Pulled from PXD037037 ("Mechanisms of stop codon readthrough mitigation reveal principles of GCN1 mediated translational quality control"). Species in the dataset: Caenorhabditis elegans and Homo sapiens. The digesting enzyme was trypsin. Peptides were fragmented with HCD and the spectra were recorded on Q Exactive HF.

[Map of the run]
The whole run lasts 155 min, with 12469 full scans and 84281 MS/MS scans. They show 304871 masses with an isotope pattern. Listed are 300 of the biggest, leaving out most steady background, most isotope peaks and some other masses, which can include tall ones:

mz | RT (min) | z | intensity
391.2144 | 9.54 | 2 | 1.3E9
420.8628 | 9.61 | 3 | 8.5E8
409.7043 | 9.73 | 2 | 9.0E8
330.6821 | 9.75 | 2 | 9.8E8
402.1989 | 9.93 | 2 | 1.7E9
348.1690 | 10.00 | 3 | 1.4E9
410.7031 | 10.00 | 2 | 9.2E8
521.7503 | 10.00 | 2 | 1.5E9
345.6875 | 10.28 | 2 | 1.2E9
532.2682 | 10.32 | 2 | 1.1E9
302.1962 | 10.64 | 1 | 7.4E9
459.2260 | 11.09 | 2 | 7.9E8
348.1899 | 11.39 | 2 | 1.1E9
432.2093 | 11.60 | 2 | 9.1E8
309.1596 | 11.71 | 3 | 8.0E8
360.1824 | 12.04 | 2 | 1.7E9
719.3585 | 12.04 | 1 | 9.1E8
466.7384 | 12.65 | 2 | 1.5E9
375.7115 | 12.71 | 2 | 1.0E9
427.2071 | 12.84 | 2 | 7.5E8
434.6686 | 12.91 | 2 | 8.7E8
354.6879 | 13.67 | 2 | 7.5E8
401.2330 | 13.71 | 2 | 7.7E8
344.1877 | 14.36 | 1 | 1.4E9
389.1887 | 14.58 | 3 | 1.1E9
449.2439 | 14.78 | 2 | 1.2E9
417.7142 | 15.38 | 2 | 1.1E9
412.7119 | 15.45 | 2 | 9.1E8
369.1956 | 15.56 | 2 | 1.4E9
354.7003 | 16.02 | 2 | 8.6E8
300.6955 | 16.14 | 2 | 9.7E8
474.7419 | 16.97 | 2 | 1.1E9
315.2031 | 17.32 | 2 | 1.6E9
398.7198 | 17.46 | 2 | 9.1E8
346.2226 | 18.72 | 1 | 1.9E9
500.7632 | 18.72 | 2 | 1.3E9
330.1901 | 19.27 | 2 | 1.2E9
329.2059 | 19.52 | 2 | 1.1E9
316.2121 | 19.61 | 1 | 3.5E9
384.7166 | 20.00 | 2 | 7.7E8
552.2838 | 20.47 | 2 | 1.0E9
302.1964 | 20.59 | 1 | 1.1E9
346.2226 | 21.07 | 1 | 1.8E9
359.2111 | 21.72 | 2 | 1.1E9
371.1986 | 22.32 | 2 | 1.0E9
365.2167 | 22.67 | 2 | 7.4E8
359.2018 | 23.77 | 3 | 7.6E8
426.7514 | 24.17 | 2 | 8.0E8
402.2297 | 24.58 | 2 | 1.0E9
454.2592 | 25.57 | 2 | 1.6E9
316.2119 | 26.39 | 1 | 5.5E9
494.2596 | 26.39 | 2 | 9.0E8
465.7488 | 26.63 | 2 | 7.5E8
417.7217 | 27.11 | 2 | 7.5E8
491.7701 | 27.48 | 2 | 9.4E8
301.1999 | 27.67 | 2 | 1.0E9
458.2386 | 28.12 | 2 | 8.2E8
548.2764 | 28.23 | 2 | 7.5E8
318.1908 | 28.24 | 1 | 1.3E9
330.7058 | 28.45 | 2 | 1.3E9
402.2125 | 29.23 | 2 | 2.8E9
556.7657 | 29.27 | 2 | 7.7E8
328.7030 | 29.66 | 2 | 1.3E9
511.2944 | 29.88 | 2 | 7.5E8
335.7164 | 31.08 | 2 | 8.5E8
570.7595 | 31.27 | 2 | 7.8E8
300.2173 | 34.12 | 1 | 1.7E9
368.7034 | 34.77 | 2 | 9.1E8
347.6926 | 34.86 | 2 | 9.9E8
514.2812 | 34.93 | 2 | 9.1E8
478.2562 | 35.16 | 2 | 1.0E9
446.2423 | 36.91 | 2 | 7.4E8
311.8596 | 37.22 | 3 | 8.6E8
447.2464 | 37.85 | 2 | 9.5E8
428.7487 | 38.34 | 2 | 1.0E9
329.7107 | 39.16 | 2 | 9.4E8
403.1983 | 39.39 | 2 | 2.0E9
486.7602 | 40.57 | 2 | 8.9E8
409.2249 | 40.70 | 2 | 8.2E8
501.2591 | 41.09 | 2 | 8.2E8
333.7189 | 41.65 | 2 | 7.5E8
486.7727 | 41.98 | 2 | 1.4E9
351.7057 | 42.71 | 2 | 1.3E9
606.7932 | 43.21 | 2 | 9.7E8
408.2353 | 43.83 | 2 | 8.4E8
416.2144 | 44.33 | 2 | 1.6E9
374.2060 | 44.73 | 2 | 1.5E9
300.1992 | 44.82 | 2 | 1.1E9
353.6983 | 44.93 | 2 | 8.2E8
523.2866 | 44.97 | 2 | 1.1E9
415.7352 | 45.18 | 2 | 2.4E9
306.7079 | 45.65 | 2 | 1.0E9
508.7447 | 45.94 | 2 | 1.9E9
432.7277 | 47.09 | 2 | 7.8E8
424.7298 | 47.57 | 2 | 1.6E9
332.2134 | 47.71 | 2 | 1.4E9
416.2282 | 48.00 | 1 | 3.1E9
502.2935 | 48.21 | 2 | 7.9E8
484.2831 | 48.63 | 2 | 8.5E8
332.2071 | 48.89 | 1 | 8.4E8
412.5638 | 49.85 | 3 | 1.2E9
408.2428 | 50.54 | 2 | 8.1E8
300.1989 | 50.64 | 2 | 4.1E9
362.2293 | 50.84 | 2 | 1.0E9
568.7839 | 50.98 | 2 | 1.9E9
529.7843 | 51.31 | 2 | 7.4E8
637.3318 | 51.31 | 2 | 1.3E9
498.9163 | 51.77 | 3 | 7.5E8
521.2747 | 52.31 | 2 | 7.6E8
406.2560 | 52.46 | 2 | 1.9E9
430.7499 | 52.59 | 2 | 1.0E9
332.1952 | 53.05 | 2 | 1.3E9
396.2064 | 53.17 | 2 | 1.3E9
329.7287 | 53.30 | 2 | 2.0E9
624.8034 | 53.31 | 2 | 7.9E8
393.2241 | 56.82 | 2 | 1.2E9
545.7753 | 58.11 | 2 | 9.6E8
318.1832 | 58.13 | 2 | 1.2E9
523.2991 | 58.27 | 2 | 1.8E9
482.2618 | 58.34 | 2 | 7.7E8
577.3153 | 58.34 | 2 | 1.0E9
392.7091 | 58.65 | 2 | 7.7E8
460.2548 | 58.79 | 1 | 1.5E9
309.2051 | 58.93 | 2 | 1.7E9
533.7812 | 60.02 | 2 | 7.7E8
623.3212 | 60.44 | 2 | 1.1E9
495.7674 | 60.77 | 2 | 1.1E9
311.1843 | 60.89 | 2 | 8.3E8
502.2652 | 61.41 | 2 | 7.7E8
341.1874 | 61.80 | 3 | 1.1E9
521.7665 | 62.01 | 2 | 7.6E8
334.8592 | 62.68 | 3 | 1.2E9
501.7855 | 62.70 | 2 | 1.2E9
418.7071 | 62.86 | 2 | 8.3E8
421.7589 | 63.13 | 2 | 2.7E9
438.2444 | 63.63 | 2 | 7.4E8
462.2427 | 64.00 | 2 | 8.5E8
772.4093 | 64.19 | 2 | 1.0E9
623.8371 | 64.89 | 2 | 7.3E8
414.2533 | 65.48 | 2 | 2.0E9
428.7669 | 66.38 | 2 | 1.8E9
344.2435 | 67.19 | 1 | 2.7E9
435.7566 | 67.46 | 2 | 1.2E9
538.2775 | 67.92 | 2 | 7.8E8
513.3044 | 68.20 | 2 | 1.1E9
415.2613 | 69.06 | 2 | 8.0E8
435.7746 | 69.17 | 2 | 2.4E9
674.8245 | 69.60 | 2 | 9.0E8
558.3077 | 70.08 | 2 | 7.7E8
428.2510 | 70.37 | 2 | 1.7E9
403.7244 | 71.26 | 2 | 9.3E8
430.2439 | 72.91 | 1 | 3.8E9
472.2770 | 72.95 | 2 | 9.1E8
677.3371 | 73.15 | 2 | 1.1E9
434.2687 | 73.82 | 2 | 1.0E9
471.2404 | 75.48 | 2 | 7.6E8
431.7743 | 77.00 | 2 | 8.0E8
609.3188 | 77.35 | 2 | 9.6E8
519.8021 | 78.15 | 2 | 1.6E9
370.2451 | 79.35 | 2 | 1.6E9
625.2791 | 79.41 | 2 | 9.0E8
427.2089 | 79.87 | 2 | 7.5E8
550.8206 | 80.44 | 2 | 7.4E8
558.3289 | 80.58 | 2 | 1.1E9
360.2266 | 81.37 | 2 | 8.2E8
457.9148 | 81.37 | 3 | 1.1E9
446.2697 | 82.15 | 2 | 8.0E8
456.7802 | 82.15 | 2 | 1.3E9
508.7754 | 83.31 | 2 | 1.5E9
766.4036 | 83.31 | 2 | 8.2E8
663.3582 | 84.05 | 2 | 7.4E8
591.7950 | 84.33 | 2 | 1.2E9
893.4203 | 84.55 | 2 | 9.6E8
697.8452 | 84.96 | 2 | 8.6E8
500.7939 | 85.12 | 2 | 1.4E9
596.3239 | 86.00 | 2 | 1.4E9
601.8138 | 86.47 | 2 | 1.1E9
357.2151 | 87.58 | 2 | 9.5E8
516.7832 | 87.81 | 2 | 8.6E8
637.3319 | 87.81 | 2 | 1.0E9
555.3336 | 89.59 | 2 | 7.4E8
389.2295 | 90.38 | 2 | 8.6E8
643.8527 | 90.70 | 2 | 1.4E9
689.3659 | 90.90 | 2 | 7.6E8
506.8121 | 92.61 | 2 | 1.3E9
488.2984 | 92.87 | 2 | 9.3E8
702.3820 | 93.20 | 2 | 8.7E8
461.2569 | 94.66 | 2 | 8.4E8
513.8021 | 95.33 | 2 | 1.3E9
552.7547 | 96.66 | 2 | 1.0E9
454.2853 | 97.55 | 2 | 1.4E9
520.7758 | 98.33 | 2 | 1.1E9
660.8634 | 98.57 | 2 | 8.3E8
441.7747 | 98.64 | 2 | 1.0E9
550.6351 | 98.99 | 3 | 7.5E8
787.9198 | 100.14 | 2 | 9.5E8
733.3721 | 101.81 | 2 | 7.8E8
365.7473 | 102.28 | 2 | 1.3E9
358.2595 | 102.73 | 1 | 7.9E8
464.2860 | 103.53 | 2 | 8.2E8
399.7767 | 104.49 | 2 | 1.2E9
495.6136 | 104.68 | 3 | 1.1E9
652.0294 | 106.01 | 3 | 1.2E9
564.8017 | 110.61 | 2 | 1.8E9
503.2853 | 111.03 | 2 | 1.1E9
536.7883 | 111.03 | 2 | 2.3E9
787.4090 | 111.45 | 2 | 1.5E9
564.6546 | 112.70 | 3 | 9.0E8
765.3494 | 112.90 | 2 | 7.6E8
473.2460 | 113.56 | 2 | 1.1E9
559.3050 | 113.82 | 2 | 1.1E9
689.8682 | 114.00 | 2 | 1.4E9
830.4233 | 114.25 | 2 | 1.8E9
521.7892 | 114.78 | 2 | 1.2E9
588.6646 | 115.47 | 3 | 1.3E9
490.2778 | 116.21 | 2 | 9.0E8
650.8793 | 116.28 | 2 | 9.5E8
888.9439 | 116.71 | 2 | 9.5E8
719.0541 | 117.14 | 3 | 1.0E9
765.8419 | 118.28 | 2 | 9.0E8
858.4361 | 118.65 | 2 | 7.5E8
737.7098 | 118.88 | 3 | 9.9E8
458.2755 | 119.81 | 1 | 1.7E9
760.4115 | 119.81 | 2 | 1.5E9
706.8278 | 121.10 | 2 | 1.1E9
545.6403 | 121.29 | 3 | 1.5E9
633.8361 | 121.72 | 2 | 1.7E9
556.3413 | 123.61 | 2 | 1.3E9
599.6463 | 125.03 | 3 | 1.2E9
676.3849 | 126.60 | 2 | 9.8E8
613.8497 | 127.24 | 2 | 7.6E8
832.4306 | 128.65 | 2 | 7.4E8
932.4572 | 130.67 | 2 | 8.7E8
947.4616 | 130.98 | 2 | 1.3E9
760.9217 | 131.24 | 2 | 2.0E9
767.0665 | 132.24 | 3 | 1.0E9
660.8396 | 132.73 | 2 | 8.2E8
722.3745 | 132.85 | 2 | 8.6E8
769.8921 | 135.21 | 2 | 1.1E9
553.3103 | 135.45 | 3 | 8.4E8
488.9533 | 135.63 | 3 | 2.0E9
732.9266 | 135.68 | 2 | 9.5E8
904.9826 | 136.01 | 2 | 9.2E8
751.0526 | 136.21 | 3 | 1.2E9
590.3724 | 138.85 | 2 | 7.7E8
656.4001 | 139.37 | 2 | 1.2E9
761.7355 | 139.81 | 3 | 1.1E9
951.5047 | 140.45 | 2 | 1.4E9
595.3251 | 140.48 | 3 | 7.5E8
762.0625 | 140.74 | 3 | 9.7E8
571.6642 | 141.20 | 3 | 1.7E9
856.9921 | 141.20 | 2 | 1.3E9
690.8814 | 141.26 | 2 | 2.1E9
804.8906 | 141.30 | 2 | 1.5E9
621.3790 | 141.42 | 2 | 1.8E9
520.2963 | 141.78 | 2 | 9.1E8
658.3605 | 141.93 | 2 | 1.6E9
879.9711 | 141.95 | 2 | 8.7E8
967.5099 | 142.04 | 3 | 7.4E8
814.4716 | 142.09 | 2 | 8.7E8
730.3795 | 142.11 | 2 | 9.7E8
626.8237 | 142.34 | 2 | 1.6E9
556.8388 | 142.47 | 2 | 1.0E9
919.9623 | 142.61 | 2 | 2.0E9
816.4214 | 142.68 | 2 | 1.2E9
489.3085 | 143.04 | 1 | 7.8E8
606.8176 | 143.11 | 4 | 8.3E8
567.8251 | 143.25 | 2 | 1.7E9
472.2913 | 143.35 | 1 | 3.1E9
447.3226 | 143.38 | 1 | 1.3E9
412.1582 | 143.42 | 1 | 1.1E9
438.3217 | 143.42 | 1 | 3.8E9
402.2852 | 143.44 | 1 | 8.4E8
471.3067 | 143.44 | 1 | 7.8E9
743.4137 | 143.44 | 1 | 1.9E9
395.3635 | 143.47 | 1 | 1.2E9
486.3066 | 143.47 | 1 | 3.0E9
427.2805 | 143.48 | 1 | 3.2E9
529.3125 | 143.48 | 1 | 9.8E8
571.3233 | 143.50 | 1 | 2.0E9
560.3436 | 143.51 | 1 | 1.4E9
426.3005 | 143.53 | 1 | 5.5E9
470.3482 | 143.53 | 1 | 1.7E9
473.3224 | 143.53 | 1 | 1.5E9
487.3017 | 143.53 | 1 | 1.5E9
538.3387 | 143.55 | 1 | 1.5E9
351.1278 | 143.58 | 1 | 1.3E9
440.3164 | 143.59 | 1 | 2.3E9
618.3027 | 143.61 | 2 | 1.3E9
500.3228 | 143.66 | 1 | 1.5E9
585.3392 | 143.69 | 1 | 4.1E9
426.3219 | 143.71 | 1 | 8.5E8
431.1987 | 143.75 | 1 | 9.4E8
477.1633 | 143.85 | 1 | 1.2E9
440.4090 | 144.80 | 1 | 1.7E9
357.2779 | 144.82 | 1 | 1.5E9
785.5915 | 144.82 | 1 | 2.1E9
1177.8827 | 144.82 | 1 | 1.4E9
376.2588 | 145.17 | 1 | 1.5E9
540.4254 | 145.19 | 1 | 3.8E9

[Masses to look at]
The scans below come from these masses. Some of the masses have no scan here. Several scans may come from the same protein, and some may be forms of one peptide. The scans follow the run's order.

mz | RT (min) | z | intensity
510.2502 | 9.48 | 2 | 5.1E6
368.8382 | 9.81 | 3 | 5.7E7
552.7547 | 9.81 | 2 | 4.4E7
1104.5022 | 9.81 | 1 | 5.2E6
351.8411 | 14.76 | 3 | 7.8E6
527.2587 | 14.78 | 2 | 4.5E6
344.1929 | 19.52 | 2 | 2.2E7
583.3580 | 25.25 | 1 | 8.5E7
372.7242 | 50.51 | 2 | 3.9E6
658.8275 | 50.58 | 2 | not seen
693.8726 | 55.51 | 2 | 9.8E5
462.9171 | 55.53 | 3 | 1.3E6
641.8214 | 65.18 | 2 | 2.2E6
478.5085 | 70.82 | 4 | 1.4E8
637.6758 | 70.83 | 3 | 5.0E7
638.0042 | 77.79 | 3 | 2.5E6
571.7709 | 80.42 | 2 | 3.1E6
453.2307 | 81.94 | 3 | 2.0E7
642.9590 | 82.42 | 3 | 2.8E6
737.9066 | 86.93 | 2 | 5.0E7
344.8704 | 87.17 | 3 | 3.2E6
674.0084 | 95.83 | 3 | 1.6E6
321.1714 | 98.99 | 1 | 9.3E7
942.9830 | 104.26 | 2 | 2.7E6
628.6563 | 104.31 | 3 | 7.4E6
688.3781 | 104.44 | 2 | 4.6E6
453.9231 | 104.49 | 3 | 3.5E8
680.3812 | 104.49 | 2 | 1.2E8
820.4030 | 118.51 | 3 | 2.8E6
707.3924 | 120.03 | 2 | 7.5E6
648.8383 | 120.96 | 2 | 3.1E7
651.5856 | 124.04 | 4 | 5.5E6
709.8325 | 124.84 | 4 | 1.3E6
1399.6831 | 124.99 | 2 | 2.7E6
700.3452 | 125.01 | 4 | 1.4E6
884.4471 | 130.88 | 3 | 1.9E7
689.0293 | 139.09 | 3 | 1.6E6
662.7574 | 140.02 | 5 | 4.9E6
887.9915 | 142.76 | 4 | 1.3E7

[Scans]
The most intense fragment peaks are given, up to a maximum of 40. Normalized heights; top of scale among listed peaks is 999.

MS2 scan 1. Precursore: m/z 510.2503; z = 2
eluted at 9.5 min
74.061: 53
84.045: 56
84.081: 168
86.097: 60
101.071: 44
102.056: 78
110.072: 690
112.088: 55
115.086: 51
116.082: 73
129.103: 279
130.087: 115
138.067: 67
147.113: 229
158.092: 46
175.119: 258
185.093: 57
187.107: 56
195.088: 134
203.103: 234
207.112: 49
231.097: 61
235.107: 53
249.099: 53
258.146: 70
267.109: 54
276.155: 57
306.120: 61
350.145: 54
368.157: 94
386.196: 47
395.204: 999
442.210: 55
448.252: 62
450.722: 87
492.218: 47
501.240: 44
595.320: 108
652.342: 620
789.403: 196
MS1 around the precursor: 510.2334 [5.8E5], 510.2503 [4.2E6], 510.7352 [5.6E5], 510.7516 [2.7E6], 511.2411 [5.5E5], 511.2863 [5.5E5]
Ion assignments:
175.12: y1
448.25: y3
595.32: y4
652.34: y5
789.40: y6
395.20: y6 2+
231.10: b2
368.16: b3
158.09: y1-NH3
386.20: y6-H2O 2+
450.72: y7-H2O 2+
350.15: b3-H2O
74.06: a1
203.10: a2
501.24: precursor-H2O 2+
195.09: int(HG)
207.11: int(FS-CO)
235.11: int(FS)
249.10: int(EH-H2O)
267.11: int(EH)
84.05: imm E-H2O
102.06: imm E
110.07: imm H
112.09: imm R-NH3
Peptide candidates:
  TEHGFSK[Carboxymethyl]R (medium, 75%)

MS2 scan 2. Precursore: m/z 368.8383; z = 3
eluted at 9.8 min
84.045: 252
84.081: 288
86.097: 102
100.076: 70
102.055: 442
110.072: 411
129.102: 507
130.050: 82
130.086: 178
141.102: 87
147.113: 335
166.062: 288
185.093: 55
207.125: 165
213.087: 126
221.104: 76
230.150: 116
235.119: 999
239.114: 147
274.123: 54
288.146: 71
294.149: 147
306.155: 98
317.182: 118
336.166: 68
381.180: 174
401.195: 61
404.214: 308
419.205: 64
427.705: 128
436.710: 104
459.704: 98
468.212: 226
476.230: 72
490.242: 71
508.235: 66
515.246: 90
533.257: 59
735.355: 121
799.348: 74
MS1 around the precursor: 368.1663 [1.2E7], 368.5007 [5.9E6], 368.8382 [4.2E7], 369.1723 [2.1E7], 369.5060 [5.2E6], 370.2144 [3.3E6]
Ion assignments:
147.11: y1
294.15: y2
381.18: y3
468.21: y4
799.35: y7
306.16: b3
129.10: y1-H2O
130.09: y1-NH3
230.15: y2-CH4SO
317.18: y3-CH4SO
404.21: y4-CH4SO
533.26: y5-CH4SO
735.36: y7-CH4SO
459.70: y8-H2O 2+
508.24: y9-H2O 2+
288.15: b3-H2O
490.24: b5-H2O
141.10: a2
336.17: int(PHT)
84.05: imm E-H2O
84.08: imm K-NH3
102.06: imm E
110.07: imm H
Peptide candidates:
  APHTTESSM[Oxidation]K (high, 99%)

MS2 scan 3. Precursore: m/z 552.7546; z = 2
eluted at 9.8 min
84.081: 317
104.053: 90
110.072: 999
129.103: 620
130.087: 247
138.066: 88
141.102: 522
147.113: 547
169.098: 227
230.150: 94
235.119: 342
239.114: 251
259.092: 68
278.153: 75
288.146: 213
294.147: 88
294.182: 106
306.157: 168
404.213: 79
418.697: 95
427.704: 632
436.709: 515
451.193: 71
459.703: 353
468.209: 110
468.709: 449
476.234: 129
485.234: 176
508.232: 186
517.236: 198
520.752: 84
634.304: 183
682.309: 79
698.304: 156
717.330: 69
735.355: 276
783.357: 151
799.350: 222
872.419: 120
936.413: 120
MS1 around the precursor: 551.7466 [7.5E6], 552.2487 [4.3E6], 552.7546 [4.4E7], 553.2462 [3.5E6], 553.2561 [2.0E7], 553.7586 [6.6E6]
Same neutral mass as scan 2, in a different charge state and at about the same time. Recurring here: scan 2's b3, y1, y2, y4 and y7.
Ion assignments:
147.11: y1
294.15: y2
468.21: y4
698.30: y6
799.35: y7
936.41: y8
468.71: y8 2+
517.24: y9 2+
169.10: b2
306.16: b3
129.10: y1-H2O
130.09: y1-NH3
230.15: y2-CH4SO
404.21: y4-CH4SO
634.30: y6-CH4SO
735.36: y7-CH4SO
436.71: y8-CH4SO 2+
459.70: y8-H2O 2+
485.23: y9-CH4SO 2+
508.23: y9-H2O 2+
288.15: b3-H2O
141.10: a2
520.75: precursor-CH4SO 2+
235.12: int(PH)
239.11: int(HT)
84.08: imm K-NH3
104.05: imm M
110.07: imm H
Peptide candidates:
  APHTTESSM[Oxidation]K (high, 99%)

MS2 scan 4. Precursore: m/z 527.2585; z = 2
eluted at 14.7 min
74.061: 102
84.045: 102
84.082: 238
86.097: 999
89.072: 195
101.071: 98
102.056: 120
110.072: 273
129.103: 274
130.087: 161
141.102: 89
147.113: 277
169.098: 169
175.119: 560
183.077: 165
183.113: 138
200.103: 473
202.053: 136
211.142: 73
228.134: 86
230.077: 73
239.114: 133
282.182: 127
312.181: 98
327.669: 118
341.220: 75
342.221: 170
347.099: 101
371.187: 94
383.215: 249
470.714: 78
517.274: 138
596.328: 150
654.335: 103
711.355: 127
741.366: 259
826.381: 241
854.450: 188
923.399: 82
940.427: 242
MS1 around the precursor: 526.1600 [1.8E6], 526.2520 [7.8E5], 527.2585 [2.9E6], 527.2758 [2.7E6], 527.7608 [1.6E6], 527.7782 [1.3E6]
Ion assignments:
175.12: y1
312.18: y2
383.22: y3
596.33: y5
711.36: y6
826.38: y7
940.43: y8
470.71: y8 2+
228.13: b2
923.40: y8-NH3
230.08: int(ND)
86.10: imm L/I
110.07: imm H
Peptide candidates:
  INDDNVAHR (high, 99%)
Another precursor seems to contribute: AQLSHQVDR [z=2] - b2 200.10, y4 517.27, y5 654.34, y6 741.37, y7 854.45

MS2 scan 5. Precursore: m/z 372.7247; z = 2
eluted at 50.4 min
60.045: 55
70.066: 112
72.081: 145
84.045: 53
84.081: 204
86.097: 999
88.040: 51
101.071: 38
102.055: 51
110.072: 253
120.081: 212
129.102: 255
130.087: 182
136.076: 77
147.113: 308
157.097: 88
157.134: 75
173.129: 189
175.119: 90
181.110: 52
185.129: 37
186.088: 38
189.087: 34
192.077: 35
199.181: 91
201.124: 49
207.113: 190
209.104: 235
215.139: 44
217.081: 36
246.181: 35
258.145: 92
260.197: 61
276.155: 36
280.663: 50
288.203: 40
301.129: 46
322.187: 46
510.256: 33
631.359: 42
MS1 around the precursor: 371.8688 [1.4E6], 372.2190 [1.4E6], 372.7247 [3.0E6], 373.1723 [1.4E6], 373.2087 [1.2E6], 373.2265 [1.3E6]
Ion assignments: -
Peptide candidates: not identified

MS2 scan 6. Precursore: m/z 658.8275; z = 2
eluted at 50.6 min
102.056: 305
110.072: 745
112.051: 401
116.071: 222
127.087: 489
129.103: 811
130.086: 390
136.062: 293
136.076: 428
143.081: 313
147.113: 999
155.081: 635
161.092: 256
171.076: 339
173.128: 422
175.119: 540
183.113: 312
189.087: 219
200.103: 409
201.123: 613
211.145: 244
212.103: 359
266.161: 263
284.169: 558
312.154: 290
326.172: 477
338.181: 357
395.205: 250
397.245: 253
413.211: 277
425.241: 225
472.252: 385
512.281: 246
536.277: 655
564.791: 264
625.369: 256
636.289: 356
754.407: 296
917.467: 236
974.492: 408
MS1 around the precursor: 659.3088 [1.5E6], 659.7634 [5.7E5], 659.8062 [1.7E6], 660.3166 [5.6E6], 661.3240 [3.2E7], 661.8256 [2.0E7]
Ion assignments:
147.11: y1
284.17: y2
413.21: y3
512.28: y4
625.37: y5
754.41: y6
917.47: y7
974.49: y8
536.28: y9 2+
564.79: y10 2+
189.09: b2
129.10: y1-H2O
130.09: y1-NH3
266.16: y2-H2O
395.21: y3-H2O
171.08: b2-H2O
161.09: a2
127.09: int(GP-CO)
155.08: int(GP)
212.10: int(GPG)
102.06: imm E
110.07: imm H
136.08: imm Y
Peptide candidates:
  STGPGYELVEHK (high, 99%)

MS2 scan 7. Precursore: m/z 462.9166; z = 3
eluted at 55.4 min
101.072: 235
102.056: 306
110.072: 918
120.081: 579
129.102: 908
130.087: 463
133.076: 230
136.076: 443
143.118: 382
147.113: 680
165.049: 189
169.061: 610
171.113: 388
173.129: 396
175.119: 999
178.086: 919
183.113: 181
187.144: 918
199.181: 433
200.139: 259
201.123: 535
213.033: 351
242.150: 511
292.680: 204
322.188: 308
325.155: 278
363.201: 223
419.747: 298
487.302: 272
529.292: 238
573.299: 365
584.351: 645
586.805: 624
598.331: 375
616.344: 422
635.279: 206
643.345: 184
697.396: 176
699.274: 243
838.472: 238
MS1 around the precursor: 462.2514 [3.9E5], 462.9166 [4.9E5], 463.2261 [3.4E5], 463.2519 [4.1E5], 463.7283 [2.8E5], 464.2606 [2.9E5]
Ion assignments:
175.12: y1
529.29: y8 2+
586.81: y9 2+
643.35: y10 2+
187.14: a2
101.07: imm Q
102.06: imm E
Peptide candidates:
  TIDRLEQEVQR (fairly high, 90%)

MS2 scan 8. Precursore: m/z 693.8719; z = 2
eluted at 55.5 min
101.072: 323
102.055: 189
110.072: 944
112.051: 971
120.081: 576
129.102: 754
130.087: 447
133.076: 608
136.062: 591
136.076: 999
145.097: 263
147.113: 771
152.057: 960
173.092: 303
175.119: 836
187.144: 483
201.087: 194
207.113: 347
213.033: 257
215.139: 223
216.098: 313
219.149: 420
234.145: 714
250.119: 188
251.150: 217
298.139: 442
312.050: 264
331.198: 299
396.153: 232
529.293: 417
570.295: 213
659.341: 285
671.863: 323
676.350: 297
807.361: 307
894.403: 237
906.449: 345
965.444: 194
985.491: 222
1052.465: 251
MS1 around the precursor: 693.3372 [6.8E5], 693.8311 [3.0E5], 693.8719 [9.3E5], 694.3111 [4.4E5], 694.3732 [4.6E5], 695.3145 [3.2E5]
Ion assignments:
175.12: y1
659.34: y5
529.29: y8 2+
215.14: b2
985.49: b8
187.14: a2
101.07: imm Q
102.06: imm E
Peptide candidates:
  TIDRLEQEVQR (fairly high, 90%)

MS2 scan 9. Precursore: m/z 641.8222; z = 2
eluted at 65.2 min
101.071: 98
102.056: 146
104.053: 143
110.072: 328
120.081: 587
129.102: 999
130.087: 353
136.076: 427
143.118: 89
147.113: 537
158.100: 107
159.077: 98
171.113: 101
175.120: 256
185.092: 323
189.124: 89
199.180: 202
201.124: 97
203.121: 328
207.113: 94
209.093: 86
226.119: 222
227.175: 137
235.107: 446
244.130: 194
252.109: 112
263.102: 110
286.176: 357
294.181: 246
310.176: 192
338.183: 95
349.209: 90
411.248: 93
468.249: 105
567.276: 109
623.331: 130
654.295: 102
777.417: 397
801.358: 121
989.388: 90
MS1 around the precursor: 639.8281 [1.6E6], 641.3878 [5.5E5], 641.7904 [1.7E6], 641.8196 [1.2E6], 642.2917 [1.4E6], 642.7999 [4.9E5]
Ion assignments:
147.11: y1
310.18: y2
567.28: y5
777.42: y7
263.10: b2
129.10: y1-H2O
130.09: y1-NH3
235.11: a2
102.06: imm E
120.08: imm F
136.08: imm Y
Peptide candidates:
  DFDKPLAGEYK (high, 99%)

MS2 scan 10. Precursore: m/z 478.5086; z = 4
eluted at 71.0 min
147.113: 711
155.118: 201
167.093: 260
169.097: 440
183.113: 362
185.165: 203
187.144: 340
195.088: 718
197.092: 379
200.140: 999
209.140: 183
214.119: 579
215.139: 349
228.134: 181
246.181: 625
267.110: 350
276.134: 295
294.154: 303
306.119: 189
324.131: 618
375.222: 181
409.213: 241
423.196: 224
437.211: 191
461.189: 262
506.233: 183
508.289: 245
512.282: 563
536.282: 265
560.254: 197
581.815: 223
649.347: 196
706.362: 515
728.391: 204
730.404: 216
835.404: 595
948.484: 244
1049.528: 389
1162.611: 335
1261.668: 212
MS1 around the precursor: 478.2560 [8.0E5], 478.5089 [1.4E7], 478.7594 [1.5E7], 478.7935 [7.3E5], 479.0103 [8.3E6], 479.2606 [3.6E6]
Ion assignments:
147.11: y1
246.18: y2
375.22: y3
512.28: y4
649.35: y5
706.36: y6
835.40: y7
948.48: y8
1049.53: y9
1162.61: y10
581.82: y10 2+
1261.67: y11
728.39: y13 2+
214.12: b2
197.09: b2-NH3
167.09: int(GH-CO)
187.14: int(LT-CO)
195.09: int(GH)
200.14: int(NL-CO)
215.14: int(LT)
228.13: int(NL)
267.11: int(HE)
294.15: int(GHV)
306.12: int(EGH-H2O)
324.13: int(EGH)
423.20: int(EGHV)
437.21: int(LEGH)
461.19: int(EGHH)
Peptide candidates:
  VNLEGHVLTIEGHHEVK (high, 99%)

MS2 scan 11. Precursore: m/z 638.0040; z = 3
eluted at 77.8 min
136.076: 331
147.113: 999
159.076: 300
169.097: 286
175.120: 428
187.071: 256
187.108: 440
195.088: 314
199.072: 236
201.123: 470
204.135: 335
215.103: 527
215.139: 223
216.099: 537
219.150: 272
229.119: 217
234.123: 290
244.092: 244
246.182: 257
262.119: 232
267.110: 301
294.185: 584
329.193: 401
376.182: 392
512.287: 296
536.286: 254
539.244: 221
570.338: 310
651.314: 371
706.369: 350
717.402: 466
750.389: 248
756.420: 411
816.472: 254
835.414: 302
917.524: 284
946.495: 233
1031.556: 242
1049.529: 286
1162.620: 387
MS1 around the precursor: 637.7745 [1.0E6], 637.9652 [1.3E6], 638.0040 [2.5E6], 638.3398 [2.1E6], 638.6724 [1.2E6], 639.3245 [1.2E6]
Compared with scan 10, this peptide measures about 0.98 Da heavier. The peaks in common include that scan's y1, y2, y4, y6, y7, y9 and y10. Moved by the same mass: scan 10's b2 to 215.10.
Ion assignments:
147.11: y1
246.18: y2
512.29: y4
706.37: y6
835.41: y7
1049.53: y9
1162.62: y10
215.10: b2
651.31: b6
750.39: b7
946.50: b9-H2O
187.11: a2
Peptide candidates:
  VN[Deamidated]LEGHVLTIEGHHEVK (high, 98%)

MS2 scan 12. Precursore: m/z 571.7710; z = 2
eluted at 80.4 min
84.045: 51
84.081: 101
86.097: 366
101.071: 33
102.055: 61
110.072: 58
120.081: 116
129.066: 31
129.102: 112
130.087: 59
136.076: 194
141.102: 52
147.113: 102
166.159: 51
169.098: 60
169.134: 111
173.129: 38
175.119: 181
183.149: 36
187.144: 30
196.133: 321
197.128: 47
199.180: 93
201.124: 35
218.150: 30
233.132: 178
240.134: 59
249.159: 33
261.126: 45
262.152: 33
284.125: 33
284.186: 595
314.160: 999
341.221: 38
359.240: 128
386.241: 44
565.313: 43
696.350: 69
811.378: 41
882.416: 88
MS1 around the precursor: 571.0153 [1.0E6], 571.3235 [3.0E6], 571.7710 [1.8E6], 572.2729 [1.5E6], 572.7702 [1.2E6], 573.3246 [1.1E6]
Ion assignments:
175.12: y1
565.31: y5
696.35: y6
811.38: y7
882.42: y8
261.13: b2
197.13: b2-CH4SO
233.13: a2
86.10: imm L/I
136.08: imm Y
Peptide candidates:
  M[Oxidation]IADMGAYVR (high, 99%)

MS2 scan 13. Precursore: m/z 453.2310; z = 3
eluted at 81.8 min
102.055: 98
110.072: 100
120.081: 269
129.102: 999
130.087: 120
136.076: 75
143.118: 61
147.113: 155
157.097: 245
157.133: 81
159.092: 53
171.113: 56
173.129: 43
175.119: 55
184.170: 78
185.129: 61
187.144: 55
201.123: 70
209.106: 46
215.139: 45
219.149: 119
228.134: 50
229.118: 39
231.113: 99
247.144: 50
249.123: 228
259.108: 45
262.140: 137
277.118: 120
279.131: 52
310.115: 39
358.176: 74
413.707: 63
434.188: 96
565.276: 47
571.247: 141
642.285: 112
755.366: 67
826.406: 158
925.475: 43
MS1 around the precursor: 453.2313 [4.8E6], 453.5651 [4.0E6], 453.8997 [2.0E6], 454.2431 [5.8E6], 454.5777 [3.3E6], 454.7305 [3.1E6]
Ion assignments:
175.12: y1
358.18: b4
755.37: b9
826.41: b10
Peptide candidates:
  TANATAAPGAADGLR picked at isotope +1 (very low, 15%)
  TAN[Deamidated]ATAAPGAADGLR (very low, 15%)
  TVEKDNLSEGHK picked at isotope +1 (very low, 15%)

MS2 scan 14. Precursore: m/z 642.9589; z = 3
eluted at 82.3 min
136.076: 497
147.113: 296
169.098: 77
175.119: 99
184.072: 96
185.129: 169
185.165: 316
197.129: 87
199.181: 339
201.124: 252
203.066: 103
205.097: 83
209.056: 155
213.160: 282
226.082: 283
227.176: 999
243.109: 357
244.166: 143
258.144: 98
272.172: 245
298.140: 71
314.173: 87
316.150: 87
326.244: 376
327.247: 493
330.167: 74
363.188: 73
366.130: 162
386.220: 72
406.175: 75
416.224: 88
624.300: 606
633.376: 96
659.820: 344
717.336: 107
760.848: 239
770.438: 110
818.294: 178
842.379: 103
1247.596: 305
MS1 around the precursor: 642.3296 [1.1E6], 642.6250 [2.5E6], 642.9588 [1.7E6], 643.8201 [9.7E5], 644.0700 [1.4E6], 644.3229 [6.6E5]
Ion assignments:
147.11: y1
363.19: y3
1247.60: y10
624.30: y10 2+
659.82: y11 2+
717.34: y12 2+
760.85: y13 2+
842.38: y14 2+
243.11: b2
406.18: b3
258.14: y2-H2O
226.08: b2-NH3
298.14: int(APE)
366.13: int(YSD)
136.08: imm Y
Peptide candidates:
  NQYSDAPEEIREMSEK picked at isotope +1 (fairly high, 90%)

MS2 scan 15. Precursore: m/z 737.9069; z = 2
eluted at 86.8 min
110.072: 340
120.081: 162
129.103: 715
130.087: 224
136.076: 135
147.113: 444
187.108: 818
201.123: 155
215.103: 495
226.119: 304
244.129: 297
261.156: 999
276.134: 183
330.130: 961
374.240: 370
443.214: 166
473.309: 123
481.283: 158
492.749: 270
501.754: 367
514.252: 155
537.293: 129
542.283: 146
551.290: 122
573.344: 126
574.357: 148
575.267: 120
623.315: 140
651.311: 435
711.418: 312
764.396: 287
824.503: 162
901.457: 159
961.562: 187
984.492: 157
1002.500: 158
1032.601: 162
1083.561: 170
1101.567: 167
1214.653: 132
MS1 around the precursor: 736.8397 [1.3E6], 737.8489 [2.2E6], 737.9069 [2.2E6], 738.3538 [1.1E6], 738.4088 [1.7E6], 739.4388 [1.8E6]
Ion assignments:
147.11: y1
261.16: y2
374.24: y3
473.31: y4
574.36: y5
711.42: y6
824.50: y7
961.56: y8
481.28: y8 2+
1032.60: y9
573.34: y10 2+
215.10: b2
330.13: b3
443.21: b4
514.25: b5
651.31: b6
764.40: b7
901.46: b8
1002.50: b9
501.75: b9 2+
1101.57: b10
551.29: b10 2+
1214.65: b11
129.10: y1-H2O
130.09: y1-NH3
244.13: y2-NH3
984.49: b9-H2O
492.75: b9-H2O 2+
1083.56: b10-H2O
542.28: b10-H2O 2+
187.11: a2
623.32: a6
201.12: int(TV)
110.07: imm H
Peptide candidates:
  DVDLAHIHTVINK (high, 99%)

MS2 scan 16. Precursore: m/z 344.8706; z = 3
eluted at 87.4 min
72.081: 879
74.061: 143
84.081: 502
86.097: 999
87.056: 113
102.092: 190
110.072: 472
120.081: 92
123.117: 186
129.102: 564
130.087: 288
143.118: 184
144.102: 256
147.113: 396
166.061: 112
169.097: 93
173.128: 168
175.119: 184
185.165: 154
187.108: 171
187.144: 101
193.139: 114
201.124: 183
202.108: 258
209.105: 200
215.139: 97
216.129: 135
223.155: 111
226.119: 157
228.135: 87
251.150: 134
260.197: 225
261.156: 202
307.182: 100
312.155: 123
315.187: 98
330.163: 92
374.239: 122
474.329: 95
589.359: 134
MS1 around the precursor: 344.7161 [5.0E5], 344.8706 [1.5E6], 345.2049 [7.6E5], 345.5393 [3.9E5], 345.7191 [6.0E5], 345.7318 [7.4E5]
Against scan 15, the neutral mass is about 442.21 Da lighter. The peaks in common include scan 15's y1, y2 and y3. Moved by the same mass: scan 15's b6 to 209.11 (b2 here).
Ion assignments:
147.11: y1
74.06: y1 2+
261.16: y2
374.24: y3
209.11: b2
129.10: y1-H2O
130.09: y1-NH3
173.13: int(TV-CO)
201.12: int(TV)
223.16: int(HI-CO)
228.14: int(IN)
251.15: int(HI)
72.08: imm V
84.08: imm K-NH3
86.10: imm L/I
87.06: imm N
110.07: imm H
Peptide candidates:
  AHIHTVINK (fairly high, 95%)

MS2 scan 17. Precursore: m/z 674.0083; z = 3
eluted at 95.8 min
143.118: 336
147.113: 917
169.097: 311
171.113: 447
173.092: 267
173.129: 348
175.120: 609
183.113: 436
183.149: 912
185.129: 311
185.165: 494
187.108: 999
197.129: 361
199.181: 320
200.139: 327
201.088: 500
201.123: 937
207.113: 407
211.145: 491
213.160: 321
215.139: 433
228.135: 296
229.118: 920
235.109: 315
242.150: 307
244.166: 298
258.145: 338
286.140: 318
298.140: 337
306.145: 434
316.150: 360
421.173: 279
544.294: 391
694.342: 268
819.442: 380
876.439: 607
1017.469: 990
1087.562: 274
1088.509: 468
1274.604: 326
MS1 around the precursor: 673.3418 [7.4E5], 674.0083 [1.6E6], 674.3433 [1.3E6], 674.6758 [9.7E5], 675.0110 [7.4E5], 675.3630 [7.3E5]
Ion assignments:
147.11: y1
1017.47: y9
1088.51: y10
1274.60: y11
694.34: y12 2+
229.12: b2
316.15: b3
298.14: b3-H2O
201.12: a2
306.15: int(SFA)
421.17: int(DSFA)
Peptide candidates:
  LDSFAVIK[Carboxymethyl]APHTTESSMK (low, 40%)

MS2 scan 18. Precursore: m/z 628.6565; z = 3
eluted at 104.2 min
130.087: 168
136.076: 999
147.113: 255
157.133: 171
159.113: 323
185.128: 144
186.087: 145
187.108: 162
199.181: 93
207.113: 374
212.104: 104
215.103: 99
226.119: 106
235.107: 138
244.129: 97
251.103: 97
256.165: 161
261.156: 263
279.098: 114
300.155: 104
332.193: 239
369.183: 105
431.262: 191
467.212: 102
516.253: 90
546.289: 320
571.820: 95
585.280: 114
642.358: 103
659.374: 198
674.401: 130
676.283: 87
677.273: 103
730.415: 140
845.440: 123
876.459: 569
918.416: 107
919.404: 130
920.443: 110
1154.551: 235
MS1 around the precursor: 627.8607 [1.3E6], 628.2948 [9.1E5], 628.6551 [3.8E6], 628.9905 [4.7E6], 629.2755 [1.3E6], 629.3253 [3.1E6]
Ion assignments:
147.11: y1
261.16: y2
332.19: y3
431.26: y4
546.29: y5
659.37: y6
730.42: y7
845.44: y8
235.11: b2
674.40: b6
876.46: b8
1154.55: b10
130.09: y1-NH3
244.13: y2-NH3
207.11: a2
157.13: int(LA-CO)
185.13: int(LA)
186.09: int(AN)
187.11: int(DV-CO)
215.10: int(DV)
251.10: int(DY-CO)
279.10: int(DY)
300.16: int(DAL)
136.08: imm Y
Peptide candidates:
  AYVRLASDYDALDVANK (high, 99%)

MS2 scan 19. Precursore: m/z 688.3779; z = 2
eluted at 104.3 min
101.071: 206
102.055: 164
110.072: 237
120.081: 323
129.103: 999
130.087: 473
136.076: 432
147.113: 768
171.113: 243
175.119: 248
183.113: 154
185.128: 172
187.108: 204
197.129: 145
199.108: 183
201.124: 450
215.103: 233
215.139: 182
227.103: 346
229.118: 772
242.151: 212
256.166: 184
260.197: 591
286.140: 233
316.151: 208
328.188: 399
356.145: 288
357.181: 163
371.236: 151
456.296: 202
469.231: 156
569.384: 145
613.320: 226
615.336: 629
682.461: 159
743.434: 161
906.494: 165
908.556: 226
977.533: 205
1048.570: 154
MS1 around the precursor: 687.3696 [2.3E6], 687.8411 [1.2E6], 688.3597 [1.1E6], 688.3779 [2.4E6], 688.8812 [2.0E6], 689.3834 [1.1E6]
Ion assignments: -
Peptide candidates: no reliable match

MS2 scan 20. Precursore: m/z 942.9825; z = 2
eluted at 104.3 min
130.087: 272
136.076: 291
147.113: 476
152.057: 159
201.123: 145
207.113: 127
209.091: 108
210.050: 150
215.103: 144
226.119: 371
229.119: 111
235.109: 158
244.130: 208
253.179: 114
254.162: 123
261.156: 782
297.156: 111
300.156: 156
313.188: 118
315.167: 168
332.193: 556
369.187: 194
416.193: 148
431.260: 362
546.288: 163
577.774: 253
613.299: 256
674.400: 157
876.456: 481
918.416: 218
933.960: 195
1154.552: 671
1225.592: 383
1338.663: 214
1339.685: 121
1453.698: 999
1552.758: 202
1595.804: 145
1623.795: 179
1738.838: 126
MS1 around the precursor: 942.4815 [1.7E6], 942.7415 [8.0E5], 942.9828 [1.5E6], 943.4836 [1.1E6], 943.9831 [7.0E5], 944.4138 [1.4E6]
Ion assignments:
147.11: y1
261.16: y2
332.19: y3
431.26: y4
546.29: y5
235.11: b2
674.40: b6
876.46: b8
1154.55: b10
577.77: b10 2+
1225.59: b11
613.30: b11 2+
1338.66: b12
1453.70: b13
1552.76: b14
1623.80: b15
130.09: y1-NH3
244.13: y2-NH3
315.17: y3-NH3
207.11: a2
1595.80: a15
933.96: precursor-NH3 2+
201.12: int(LD-CO)
215.10: int(DV)
229.12: int(LD)
300.16: int(DAL)
136.08: imm Y
Peptide candidates:
  AYVRLASDYDALDVANK picked at isotope +1 (high, 99%)

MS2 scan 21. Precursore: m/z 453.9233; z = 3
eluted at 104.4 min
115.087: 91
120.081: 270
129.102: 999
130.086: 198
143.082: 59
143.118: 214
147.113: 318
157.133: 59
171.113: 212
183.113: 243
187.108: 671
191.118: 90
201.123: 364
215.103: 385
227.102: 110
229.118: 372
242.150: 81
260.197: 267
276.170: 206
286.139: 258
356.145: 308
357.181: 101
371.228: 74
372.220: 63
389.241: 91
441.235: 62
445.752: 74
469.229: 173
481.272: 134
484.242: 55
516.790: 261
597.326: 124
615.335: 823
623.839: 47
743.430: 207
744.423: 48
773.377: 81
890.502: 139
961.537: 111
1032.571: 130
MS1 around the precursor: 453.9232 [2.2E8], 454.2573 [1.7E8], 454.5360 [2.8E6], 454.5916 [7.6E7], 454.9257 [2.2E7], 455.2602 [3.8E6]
Ion assignments:
147.11: y1
260.20: y2
389.24: y3
615.34: y5
743.43: y6
372.22: y6 2+
890.50: y7
445.75: y7 2+
961.54: y8
481.27: y8 2+
1032.57: y9
516.79: y9 2+
623.84: y11 2+
229.12: b2
129.10: y1-H2O
130.09: y1-NH3
371.23: y3-H2O
597.33: y5-H2O
201.12: a2
115.09: int(AA-CO)
143.08: int(AA)
143.12: int(VA-CO)
171.11: int(VA)
187.11: int(DV-CO)
215.10: int(DV)
227.10: int(PE)
242.15: int(VAA)
276.17: int(FK)
286.14: int(DVA)
356.15: int(PEE)
469.23: int(PEEL)
484.24: int(KPEE)
120.08: imm F
Peptide candidates:
  LDVAAFKPEELK (high, 99%)

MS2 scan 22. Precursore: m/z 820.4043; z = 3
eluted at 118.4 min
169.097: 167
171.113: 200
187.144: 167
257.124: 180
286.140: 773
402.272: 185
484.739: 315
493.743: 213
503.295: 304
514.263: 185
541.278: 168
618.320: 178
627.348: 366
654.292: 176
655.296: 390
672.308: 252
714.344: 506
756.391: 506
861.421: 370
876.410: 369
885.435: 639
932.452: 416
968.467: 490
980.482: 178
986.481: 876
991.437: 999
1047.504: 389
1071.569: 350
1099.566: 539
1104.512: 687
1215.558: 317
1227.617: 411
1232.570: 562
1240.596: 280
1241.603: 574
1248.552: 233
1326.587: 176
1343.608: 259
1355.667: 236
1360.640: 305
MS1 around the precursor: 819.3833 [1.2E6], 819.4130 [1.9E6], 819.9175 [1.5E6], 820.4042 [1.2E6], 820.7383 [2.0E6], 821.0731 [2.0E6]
Ion assignments:
503.30: y4
618.32: y5
876.41: y7
991.44: y8
1104.51: y9
1232.57: y10
1360.64: y11
514.26: b4
627.35: b5
756.39: b6
885.44: b7
986.48: b8
493.74: b8 2+
1099.57: b9
1227.62: b10
1355.67: b11
1215.56: y10-NH3
1343.61: y11-NH3
672.31: y11-NH3 2+
968.47: b8-H2O
484.74: b8-H2O 2+
541.28: b9-H2O 2+
1071.57: a9
257.12: int(QQ)
Peptide candidates:
  RIDELEETIQQIDEEDRAEK (high, 99%)
Another precursor seems to contribute: IREAEDFANSDYGEDSAWAALK [z=3] - y4 402.27, b6 714.34, b8 932.45, b11 1248.55

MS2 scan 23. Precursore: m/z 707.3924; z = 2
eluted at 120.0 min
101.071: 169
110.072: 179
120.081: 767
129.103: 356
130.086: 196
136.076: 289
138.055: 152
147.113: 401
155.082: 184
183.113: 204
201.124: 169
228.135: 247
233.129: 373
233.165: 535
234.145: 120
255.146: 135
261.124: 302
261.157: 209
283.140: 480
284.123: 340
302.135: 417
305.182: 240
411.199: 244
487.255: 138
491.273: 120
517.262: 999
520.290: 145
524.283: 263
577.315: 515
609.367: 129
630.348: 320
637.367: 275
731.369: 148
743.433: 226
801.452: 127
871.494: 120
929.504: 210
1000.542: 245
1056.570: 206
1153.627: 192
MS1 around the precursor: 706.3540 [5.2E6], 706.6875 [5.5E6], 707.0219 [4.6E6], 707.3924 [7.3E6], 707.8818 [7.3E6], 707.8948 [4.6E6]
Ion assignments:
147.11: y1
234.15: y2
305.18: y3
517.26: y5
630.35: y6
743.43: y7
871.49: y8
1056.57: y10
1153.63: y11
577.32: y11 2+
261.16: b2
129.10: y1-H2O
130.09: y1-NH3
491.27: y9-H2O 2+
233.17: a2
155.08: int(PG)
283.14: int(PGQ)
284.12: int(PDA)
411.20: int(PGQQ)
524.28: int(PGQQL)
637.37: int(PGQQLL)
101.07: imm Q
120.08: imm F
Peptide candidates:
  FLPGQQLLPDASK (high, 99%)

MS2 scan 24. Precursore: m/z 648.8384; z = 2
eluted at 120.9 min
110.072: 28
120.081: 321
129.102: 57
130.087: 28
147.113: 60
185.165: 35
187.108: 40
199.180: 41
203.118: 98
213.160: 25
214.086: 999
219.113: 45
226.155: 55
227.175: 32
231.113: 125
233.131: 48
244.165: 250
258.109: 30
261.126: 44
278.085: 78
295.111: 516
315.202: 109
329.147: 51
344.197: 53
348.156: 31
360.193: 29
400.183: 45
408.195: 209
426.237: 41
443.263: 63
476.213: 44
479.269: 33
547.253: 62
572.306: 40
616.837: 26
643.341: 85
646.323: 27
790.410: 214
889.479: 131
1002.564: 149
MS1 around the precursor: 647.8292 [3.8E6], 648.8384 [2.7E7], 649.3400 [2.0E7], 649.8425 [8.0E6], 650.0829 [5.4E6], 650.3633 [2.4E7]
Ion assignments:
147.11: y1
244.17: y2
315.20: y3
443.26: y4
572.31: y5
643.34: y6
790.41: y7
889.48: y8
1002.56: y9
295.11: b2
408.20: b3
129.10: y1-H2O
130.09: y1-NH3
226.16: y2-H2O
426.24: y4-NH3
231.11: b2-CH4SO
344.20: b3-CH4SO
616.84: precursor-CH4SO 2+
185.17: int(LV-CO)
213.16: int(LV)
219.11: int(FA)
233.13: int(M[Oxidation]L-CO)
258.11: int(EQ)
261.13: int(M[Oxidation]L)
329.15: int(AEQ)
348.16: int(FAE)
360.19: int(M[Oxidation]LV)
400.18: int(AEQA)
476.21: int(FAEQ)
120.08: imm F
Peptide candidates:
  FM[Oxidation]LVFAEQAPK (high, 99%)

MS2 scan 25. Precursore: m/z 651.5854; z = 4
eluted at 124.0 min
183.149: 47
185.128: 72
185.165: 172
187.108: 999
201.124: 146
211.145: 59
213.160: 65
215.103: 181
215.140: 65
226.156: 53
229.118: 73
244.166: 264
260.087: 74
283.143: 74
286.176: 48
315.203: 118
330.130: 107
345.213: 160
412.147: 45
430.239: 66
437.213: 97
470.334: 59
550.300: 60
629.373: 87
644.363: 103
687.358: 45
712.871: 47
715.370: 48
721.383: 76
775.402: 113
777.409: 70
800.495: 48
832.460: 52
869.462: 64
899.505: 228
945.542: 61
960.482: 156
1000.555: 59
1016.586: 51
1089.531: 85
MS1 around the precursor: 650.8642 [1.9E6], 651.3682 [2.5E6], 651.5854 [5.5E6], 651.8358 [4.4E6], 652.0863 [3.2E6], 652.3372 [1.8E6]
Ion assignments:
244.17: y2
315.20: y3
644.36: y6
775.40: y7
960.48: y9
1089.53: y10
215.10: b2
330.13: b3
226.16: y2-H2O
187.11: a2
185.13: int(LA)
185.17: int(VI-CO)
201.12: int(TV)
213.16: int(VI)
215.14: int(TI)
229.12: int(DL)
437.21: int(DLAH)
Peptide candidates:
  DVDLAHIHTVINK[Carboxymethyl]EGQMTIDAPK (very low, 35%)

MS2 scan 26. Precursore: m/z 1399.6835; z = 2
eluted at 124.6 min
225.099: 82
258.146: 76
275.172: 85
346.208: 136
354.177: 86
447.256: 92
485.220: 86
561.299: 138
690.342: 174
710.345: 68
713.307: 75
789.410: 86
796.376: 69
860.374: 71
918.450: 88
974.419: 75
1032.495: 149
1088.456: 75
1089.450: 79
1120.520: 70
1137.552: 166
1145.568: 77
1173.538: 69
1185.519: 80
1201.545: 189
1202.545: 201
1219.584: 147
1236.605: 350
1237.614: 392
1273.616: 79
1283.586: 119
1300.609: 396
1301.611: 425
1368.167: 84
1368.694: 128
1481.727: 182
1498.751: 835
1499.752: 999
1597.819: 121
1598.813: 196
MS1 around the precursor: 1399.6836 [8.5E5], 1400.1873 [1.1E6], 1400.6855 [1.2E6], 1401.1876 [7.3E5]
Ion assignments:
275.17: y2
346.21: y3
447.26: y4
561.30: y5
690.34: y6
789.41: y7
918.45: y8
1032.50: y9
1145.57: y10
1498.75: y13
1597.82: y14
225.10: b2
485.22: b4
713.31: b6
860.37: b7
974.42: b8
1088.46: b9
1201.55: b10
1300.61: b11
258.15: y2-NH3
1481.73: y13-NH3
796.38: b7-CH4SO
1236.61: b11-CH4SO
1283.59: b11-NH3
354.18: int(PQQ)
710.35: int(PQQLNE)
1089.45: b9 isotope
1202.55: b10 isotope
1237.61: b11-CH4SO isotope
1301.61: b11 isotope
1499.75: y13 isotope
1598.81: y14 isotope
Peptide candidates:
  HSM[Oxidation]LNNFNNIVPQQLNEVENTAQK (high, 99%)

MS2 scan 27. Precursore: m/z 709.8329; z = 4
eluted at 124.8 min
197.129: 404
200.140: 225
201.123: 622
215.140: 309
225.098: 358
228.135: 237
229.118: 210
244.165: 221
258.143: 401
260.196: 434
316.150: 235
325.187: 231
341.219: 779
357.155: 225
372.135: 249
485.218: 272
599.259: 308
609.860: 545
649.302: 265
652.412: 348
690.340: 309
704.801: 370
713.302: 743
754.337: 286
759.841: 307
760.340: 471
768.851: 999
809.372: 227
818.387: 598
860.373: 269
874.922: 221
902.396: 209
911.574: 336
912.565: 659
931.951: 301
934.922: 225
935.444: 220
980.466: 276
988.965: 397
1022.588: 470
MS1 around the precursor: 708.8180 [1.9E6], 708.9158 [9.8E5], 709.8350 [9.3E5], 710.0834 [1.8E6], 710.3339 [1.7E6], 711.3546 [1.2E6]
Ion assignments:
690.34: y6
768.85: y13 2+
818.39: y14 2+
874.92: y15 2+
931.95: y16 2+
988.97: y17 2+
225.10: b2
372.14: b3
485.22: b4
599.26: b5
713.30: b6
357.16: b6 2+
860.37: b7
258.14: y2-NH3
759.84: y13-H2O 2+
760.34: y13-NH3 2+
809.37: y14-H2O 2+
980.47: y17-NH3 2+
649.30: b6-CH4SO
197.13: int(VP)
200.14: int(LN-CO)
201.12: int(VE-CO)
228.14: int(LN)
229.12: int(VE)
325.19: int(VPQ)
Peptide candidates:
  HSM[Oxidation]LNNFNNIVPQQLNEVENTAQK and a calcium ion in place of two protons (+37.947 Da), position not fixed by the fragments (low, 40%)

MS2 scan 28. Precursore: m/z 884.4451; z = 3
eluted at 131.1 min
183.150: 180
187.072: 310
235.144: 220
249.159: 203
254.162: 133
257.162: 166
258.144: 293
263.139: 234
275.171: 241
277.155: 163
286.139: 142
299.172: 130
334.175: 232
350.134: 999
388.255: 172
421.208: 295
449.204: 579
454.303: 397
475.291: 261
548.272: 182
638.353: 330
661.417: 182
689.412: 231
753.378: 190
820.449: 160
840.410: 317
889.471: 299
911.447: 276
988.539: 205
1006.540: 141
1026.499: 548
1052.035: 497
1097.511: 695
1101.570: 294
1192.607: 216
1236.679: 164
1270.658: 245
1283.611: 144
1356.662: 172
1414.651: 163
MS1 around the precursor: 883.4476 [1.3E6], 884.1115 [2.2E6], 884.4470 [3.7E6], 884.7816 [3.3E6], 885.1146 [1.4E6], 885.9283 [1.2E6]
Ion assignments:
454.30: y4
Peptide candidates:
  NRNEPIC[Carbamidomethyl]IQVDSLDAGVEADPPIK picked at isotope +1 (low, 40%)

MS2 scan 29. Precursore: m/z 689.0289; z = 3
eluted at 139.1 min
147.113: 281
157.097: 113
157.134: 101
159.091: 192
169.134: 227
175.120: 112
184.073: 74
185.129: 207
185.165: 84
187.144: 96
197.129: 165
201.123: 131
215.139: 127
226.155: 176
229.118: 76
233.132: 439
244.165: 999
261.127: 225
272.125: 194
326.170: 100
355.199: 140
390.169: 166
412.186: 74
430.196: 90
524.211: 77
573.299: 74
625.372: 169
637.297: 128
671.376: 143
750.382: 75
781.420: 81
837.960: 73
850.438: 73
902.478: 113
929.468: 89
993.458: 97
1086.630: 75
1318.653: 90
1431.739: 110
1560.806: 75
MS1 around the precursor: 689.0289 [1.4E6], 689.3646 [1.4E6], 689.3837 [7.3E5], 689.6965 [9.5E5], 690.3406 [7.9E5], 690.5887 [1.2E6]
Ion assignments:
147.11: y1
244.17: y2
781.42: y13 2+
837.96: y14 2+
902.48: y15 2+
261.13: b2
390.17: b3
226.16: y2-H2O
355.20: y3-H2O
197.13: b2-CH4SO
326.17: b3-CH4SO
233.13: a2
187.14: int(IT-CO)
215.14: int(IT)
Peptide candidates:
  M[Oxidation]LELNAYDRELITLEPK picked at isotope +1 (fairly high, 90%)

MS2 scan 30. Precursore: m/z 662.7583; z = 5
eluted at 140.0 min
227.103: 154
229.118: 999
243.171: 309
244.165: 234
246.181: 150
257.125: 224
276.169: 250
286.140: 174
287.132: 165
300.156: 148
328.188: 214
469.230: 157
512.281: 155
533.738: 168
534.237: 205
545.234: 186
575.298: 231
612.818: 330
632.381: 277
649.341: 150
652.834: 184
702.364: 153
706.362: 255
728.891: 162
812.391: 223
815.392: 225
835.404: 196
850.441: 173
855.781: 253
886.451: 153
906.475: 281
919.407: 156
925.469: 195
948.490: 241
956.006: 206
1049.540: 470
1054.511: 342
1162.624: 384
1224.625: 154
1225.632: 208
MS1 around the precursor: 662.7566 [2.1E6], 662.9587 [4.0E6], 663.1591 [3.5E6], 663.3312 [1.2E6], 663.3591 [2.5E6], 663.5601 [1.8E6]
Ion assignments:
246.18: y2
512.28: y4
649.34: y5
706.36: y6
835.40: y7
948.49: y8
1049.54: y9
1162.62: y10
906.48: y16 2+
956.01: y17 2+
855.78: y22 3+
229.12: b2
328.19: b3
1225.63: y21-H2O 2+
227.10: int(PE)
276.17: int(FK)
286.14: int(DVA)
300.16: int(LEG)
469.23: int(PEEL)
Peptide candidates:
  LDVAAFKPEELK[Carboxymethyl]VNLEGHVLTIEGHHEVK (very low, 20%)
  LDVAAFK[Carboxymethyl]PEELKVNLEGHVLTIEGHHEVK (very low, 20%)
The site of the modification is ambiguous.

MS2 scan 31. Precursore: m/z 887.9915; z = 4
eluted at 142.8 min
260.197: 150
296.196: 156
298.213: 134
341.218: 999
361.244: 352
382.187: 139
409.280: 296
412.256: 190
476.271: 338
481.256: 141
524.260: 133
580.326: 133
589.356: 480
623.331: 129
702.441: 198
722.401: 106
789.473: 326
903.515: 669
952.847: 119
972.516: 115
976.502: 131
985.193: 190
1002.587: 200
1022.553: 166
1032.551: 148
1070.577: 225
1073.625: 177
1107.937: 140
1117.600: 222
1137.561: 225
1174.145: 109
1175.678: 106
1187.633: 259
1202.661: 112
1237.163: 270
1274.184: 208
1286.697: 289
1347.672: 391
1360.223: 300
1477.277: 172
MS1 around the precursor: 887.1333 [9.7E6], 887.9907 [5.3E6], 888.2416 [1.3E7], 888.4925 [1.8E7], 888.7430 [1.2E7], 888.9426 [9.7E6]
Ion assignments:
260.20: y2
361.24: y3
476.27: y4
589.36: y5
702.44: y6
789.47: y7
903.52: y8
1002.59: y9
1073.63: y10
1202.66: y11
1022.55: y19 2+
1187.63: y22 2+
1237.16: y23 2+
1286.70: y24 2+
1360.22: y25 2+
952.85: y26 3+
1477.28: y27 2+
985.19: y27 3+
1032.55: y29 3+
1107.94: y31 3+
341.22: b3
1117.60: b21 2+
1174.15: b22 2+
1274.18: b24 2+
298.21: int(LIA)
382.19: int(PHF)
412.26: int(NLIA)
481.26: int(PHFV)
580.33: int(PHFVV)
Peptide candidates:
  INLIAAPHFVVTTQTLDREGGIEAVNSILDTIK (high, 99%)

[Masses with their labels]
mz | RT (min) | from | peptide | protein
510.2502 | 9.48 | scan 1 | TEHGFSK[Carboxymethyl]R (uncertain) | sip-1, if the peptide is right
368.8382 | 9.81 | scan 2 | APHTTESSM[Oxidation]K | rpl-23A.2
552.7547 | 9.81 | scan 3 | APHTTESSM[Oxidation]K | rpl-23A.2
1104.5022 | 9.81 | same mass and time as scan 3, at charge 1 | APHTTESSM[Oxidation]K | rpl-23A.2
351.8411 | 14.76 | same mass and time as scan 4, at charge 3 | INDDNVAHR | aman-2
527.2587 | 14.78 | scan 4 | INDDNVAHR | aman-2
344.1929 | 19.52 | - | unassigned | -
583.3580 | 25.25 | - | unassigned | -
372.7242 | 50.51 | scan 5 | unassigned | -
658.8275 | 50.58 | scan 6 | STGPGYELVEHK | 60S ribosomal protein L23 (H2KZ52)
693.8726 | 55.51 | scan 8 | TIDRLEQEVQR | aman-2
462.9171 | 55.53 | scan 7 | TIDRLEQEVQR | aman-2
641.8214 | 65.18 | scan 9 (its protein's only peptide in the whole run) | DFDKPLAGEYK | zig-12 (rests on one peptide)
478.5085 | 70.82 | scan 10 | VNLEGHVLTIEGHHEVK | sip-1
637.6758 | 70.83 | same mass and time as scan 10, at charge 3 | VNLEGHVLTIEGHHEVK | sip-1
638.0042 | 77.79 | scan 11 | VN[Deamidated]LEGHVLTIEGHHEVK | sip-1
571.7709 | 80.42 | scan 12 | M[Oxidation]IADMGAYVR | eif-2alpha
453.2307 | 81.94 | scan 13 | TANATAAPGAADGLR picked at isotope +1 (only a guess) | atln-1, if the peptide is right
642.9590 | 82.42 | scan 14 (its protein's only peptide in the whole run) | NQYSDAPEEIREMSEK picked at isotope +1 | lpd-2 (rests on one peptide)
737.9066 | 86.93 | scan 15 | DVDLAHIHTVINK | sip-1
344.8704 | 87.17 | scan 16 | AHIHTVINK | sip-1
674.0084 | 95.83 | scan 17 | LDSFAVIK[Carboxymethyl]APHTTESSMK (only a guess) | rpl-23A.2, if the peptide is right
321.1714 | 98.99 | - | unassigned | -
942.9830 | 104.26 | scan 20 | AYVRLASDYDALDVANK picked at isotope +1 | rpl-23A.2
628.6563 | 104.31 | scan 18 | AYVRLASDYDALDVANK | rpl-23A.2
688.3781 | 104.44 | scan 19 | unassigned | -
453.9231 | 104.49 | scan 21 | LDVAAFKPEELK | sip-1
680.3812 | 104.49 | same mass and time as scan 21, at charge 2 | LDVAAFKPEELK | sip-1
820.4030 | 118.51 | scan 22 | RIDELEETIQQIDEEDRAEK | ddx-27
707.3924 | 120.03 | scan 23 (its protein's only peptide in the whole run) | FLPGQQLLPDASK | nfu-1 (rests on one peptide)
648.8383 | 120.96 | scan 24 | FM[Oxidation]LVFAEQAPK | tin-9.2
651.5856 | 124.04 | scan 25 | DVDLAHIHTVINK[Carboxymethyl]EGQMTIDAPK (only a guess) | sip-1, if the peptide is right
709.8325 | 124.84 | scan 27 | HSM[Oxidation]LNNFNNIVPQQLNEVENTAQK with a calcium ion in place of two protons (+37.947 Da); the site is not settled (only a guess) | sip-1, if the peptide is right
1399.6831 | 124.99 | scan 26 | HSM[Oxidation]LNNFNNIVPQQLNEVENTAQK | sip-1
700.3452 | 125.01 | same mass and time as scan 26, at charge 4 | HSM[Oxidation]LNNFNNIVPQQLNEVENTAQK | sip-1
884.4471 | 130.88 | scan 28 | NRNEPIC[Carbamidomethyl]IQVDSLDAGVEADPPIK picked at isotope +1 (only a guess) | aman-2, if the peptide is right
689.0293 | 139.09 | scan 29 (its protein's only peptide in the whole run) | M[Oxidation]LELNAYDRELITLEPK picked at isotope +1 | npp-11 (rests on one peptide)
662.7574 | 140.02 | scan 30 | LDVAAFKPEELK[Carboxymethyl]VNLEGHVLTIEGHHEVK (only a guess) | sip-1, if the peptide is right
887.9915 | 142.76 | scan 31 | INLIAAPHFVVTTQTLDREGGIEAVNSILDTIK | eif-2alpha

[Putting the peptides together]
- Scans 2, 3, 18 and 20: 2 peptides of Large ribosomal subunit protein uL23B (rpl-23A.2, Q20647). These scans cover residues 69-78 and 126-142 of its 146 residues. Scan 17 may belong here too.
- Scans 4, 7 and 8: 2 peptides of Alpha-mannosidase (aman-2, Q2PJ74). These scans cover residues 60-70 and 408-416 of its 1145 residues. Scan 28 may belong here too.
- Scans 10, 11, 15, 16, 21 and 26: 5 peptides of Stress-induced protein 1 (sip-1, Q20363). These scans cover residues 29-52, 57-85 and 104-116 of its 159 residues. Scans 1, 25, 27 and 30 may belong here too.
- Scans 12 and 31: 2 peptides of Eukaryotic translation initiation factor 2 subunit 1 (eif-2alpha, Q9BKU3). These scans cover residues 23-32 and 223-255 of its 342 residues.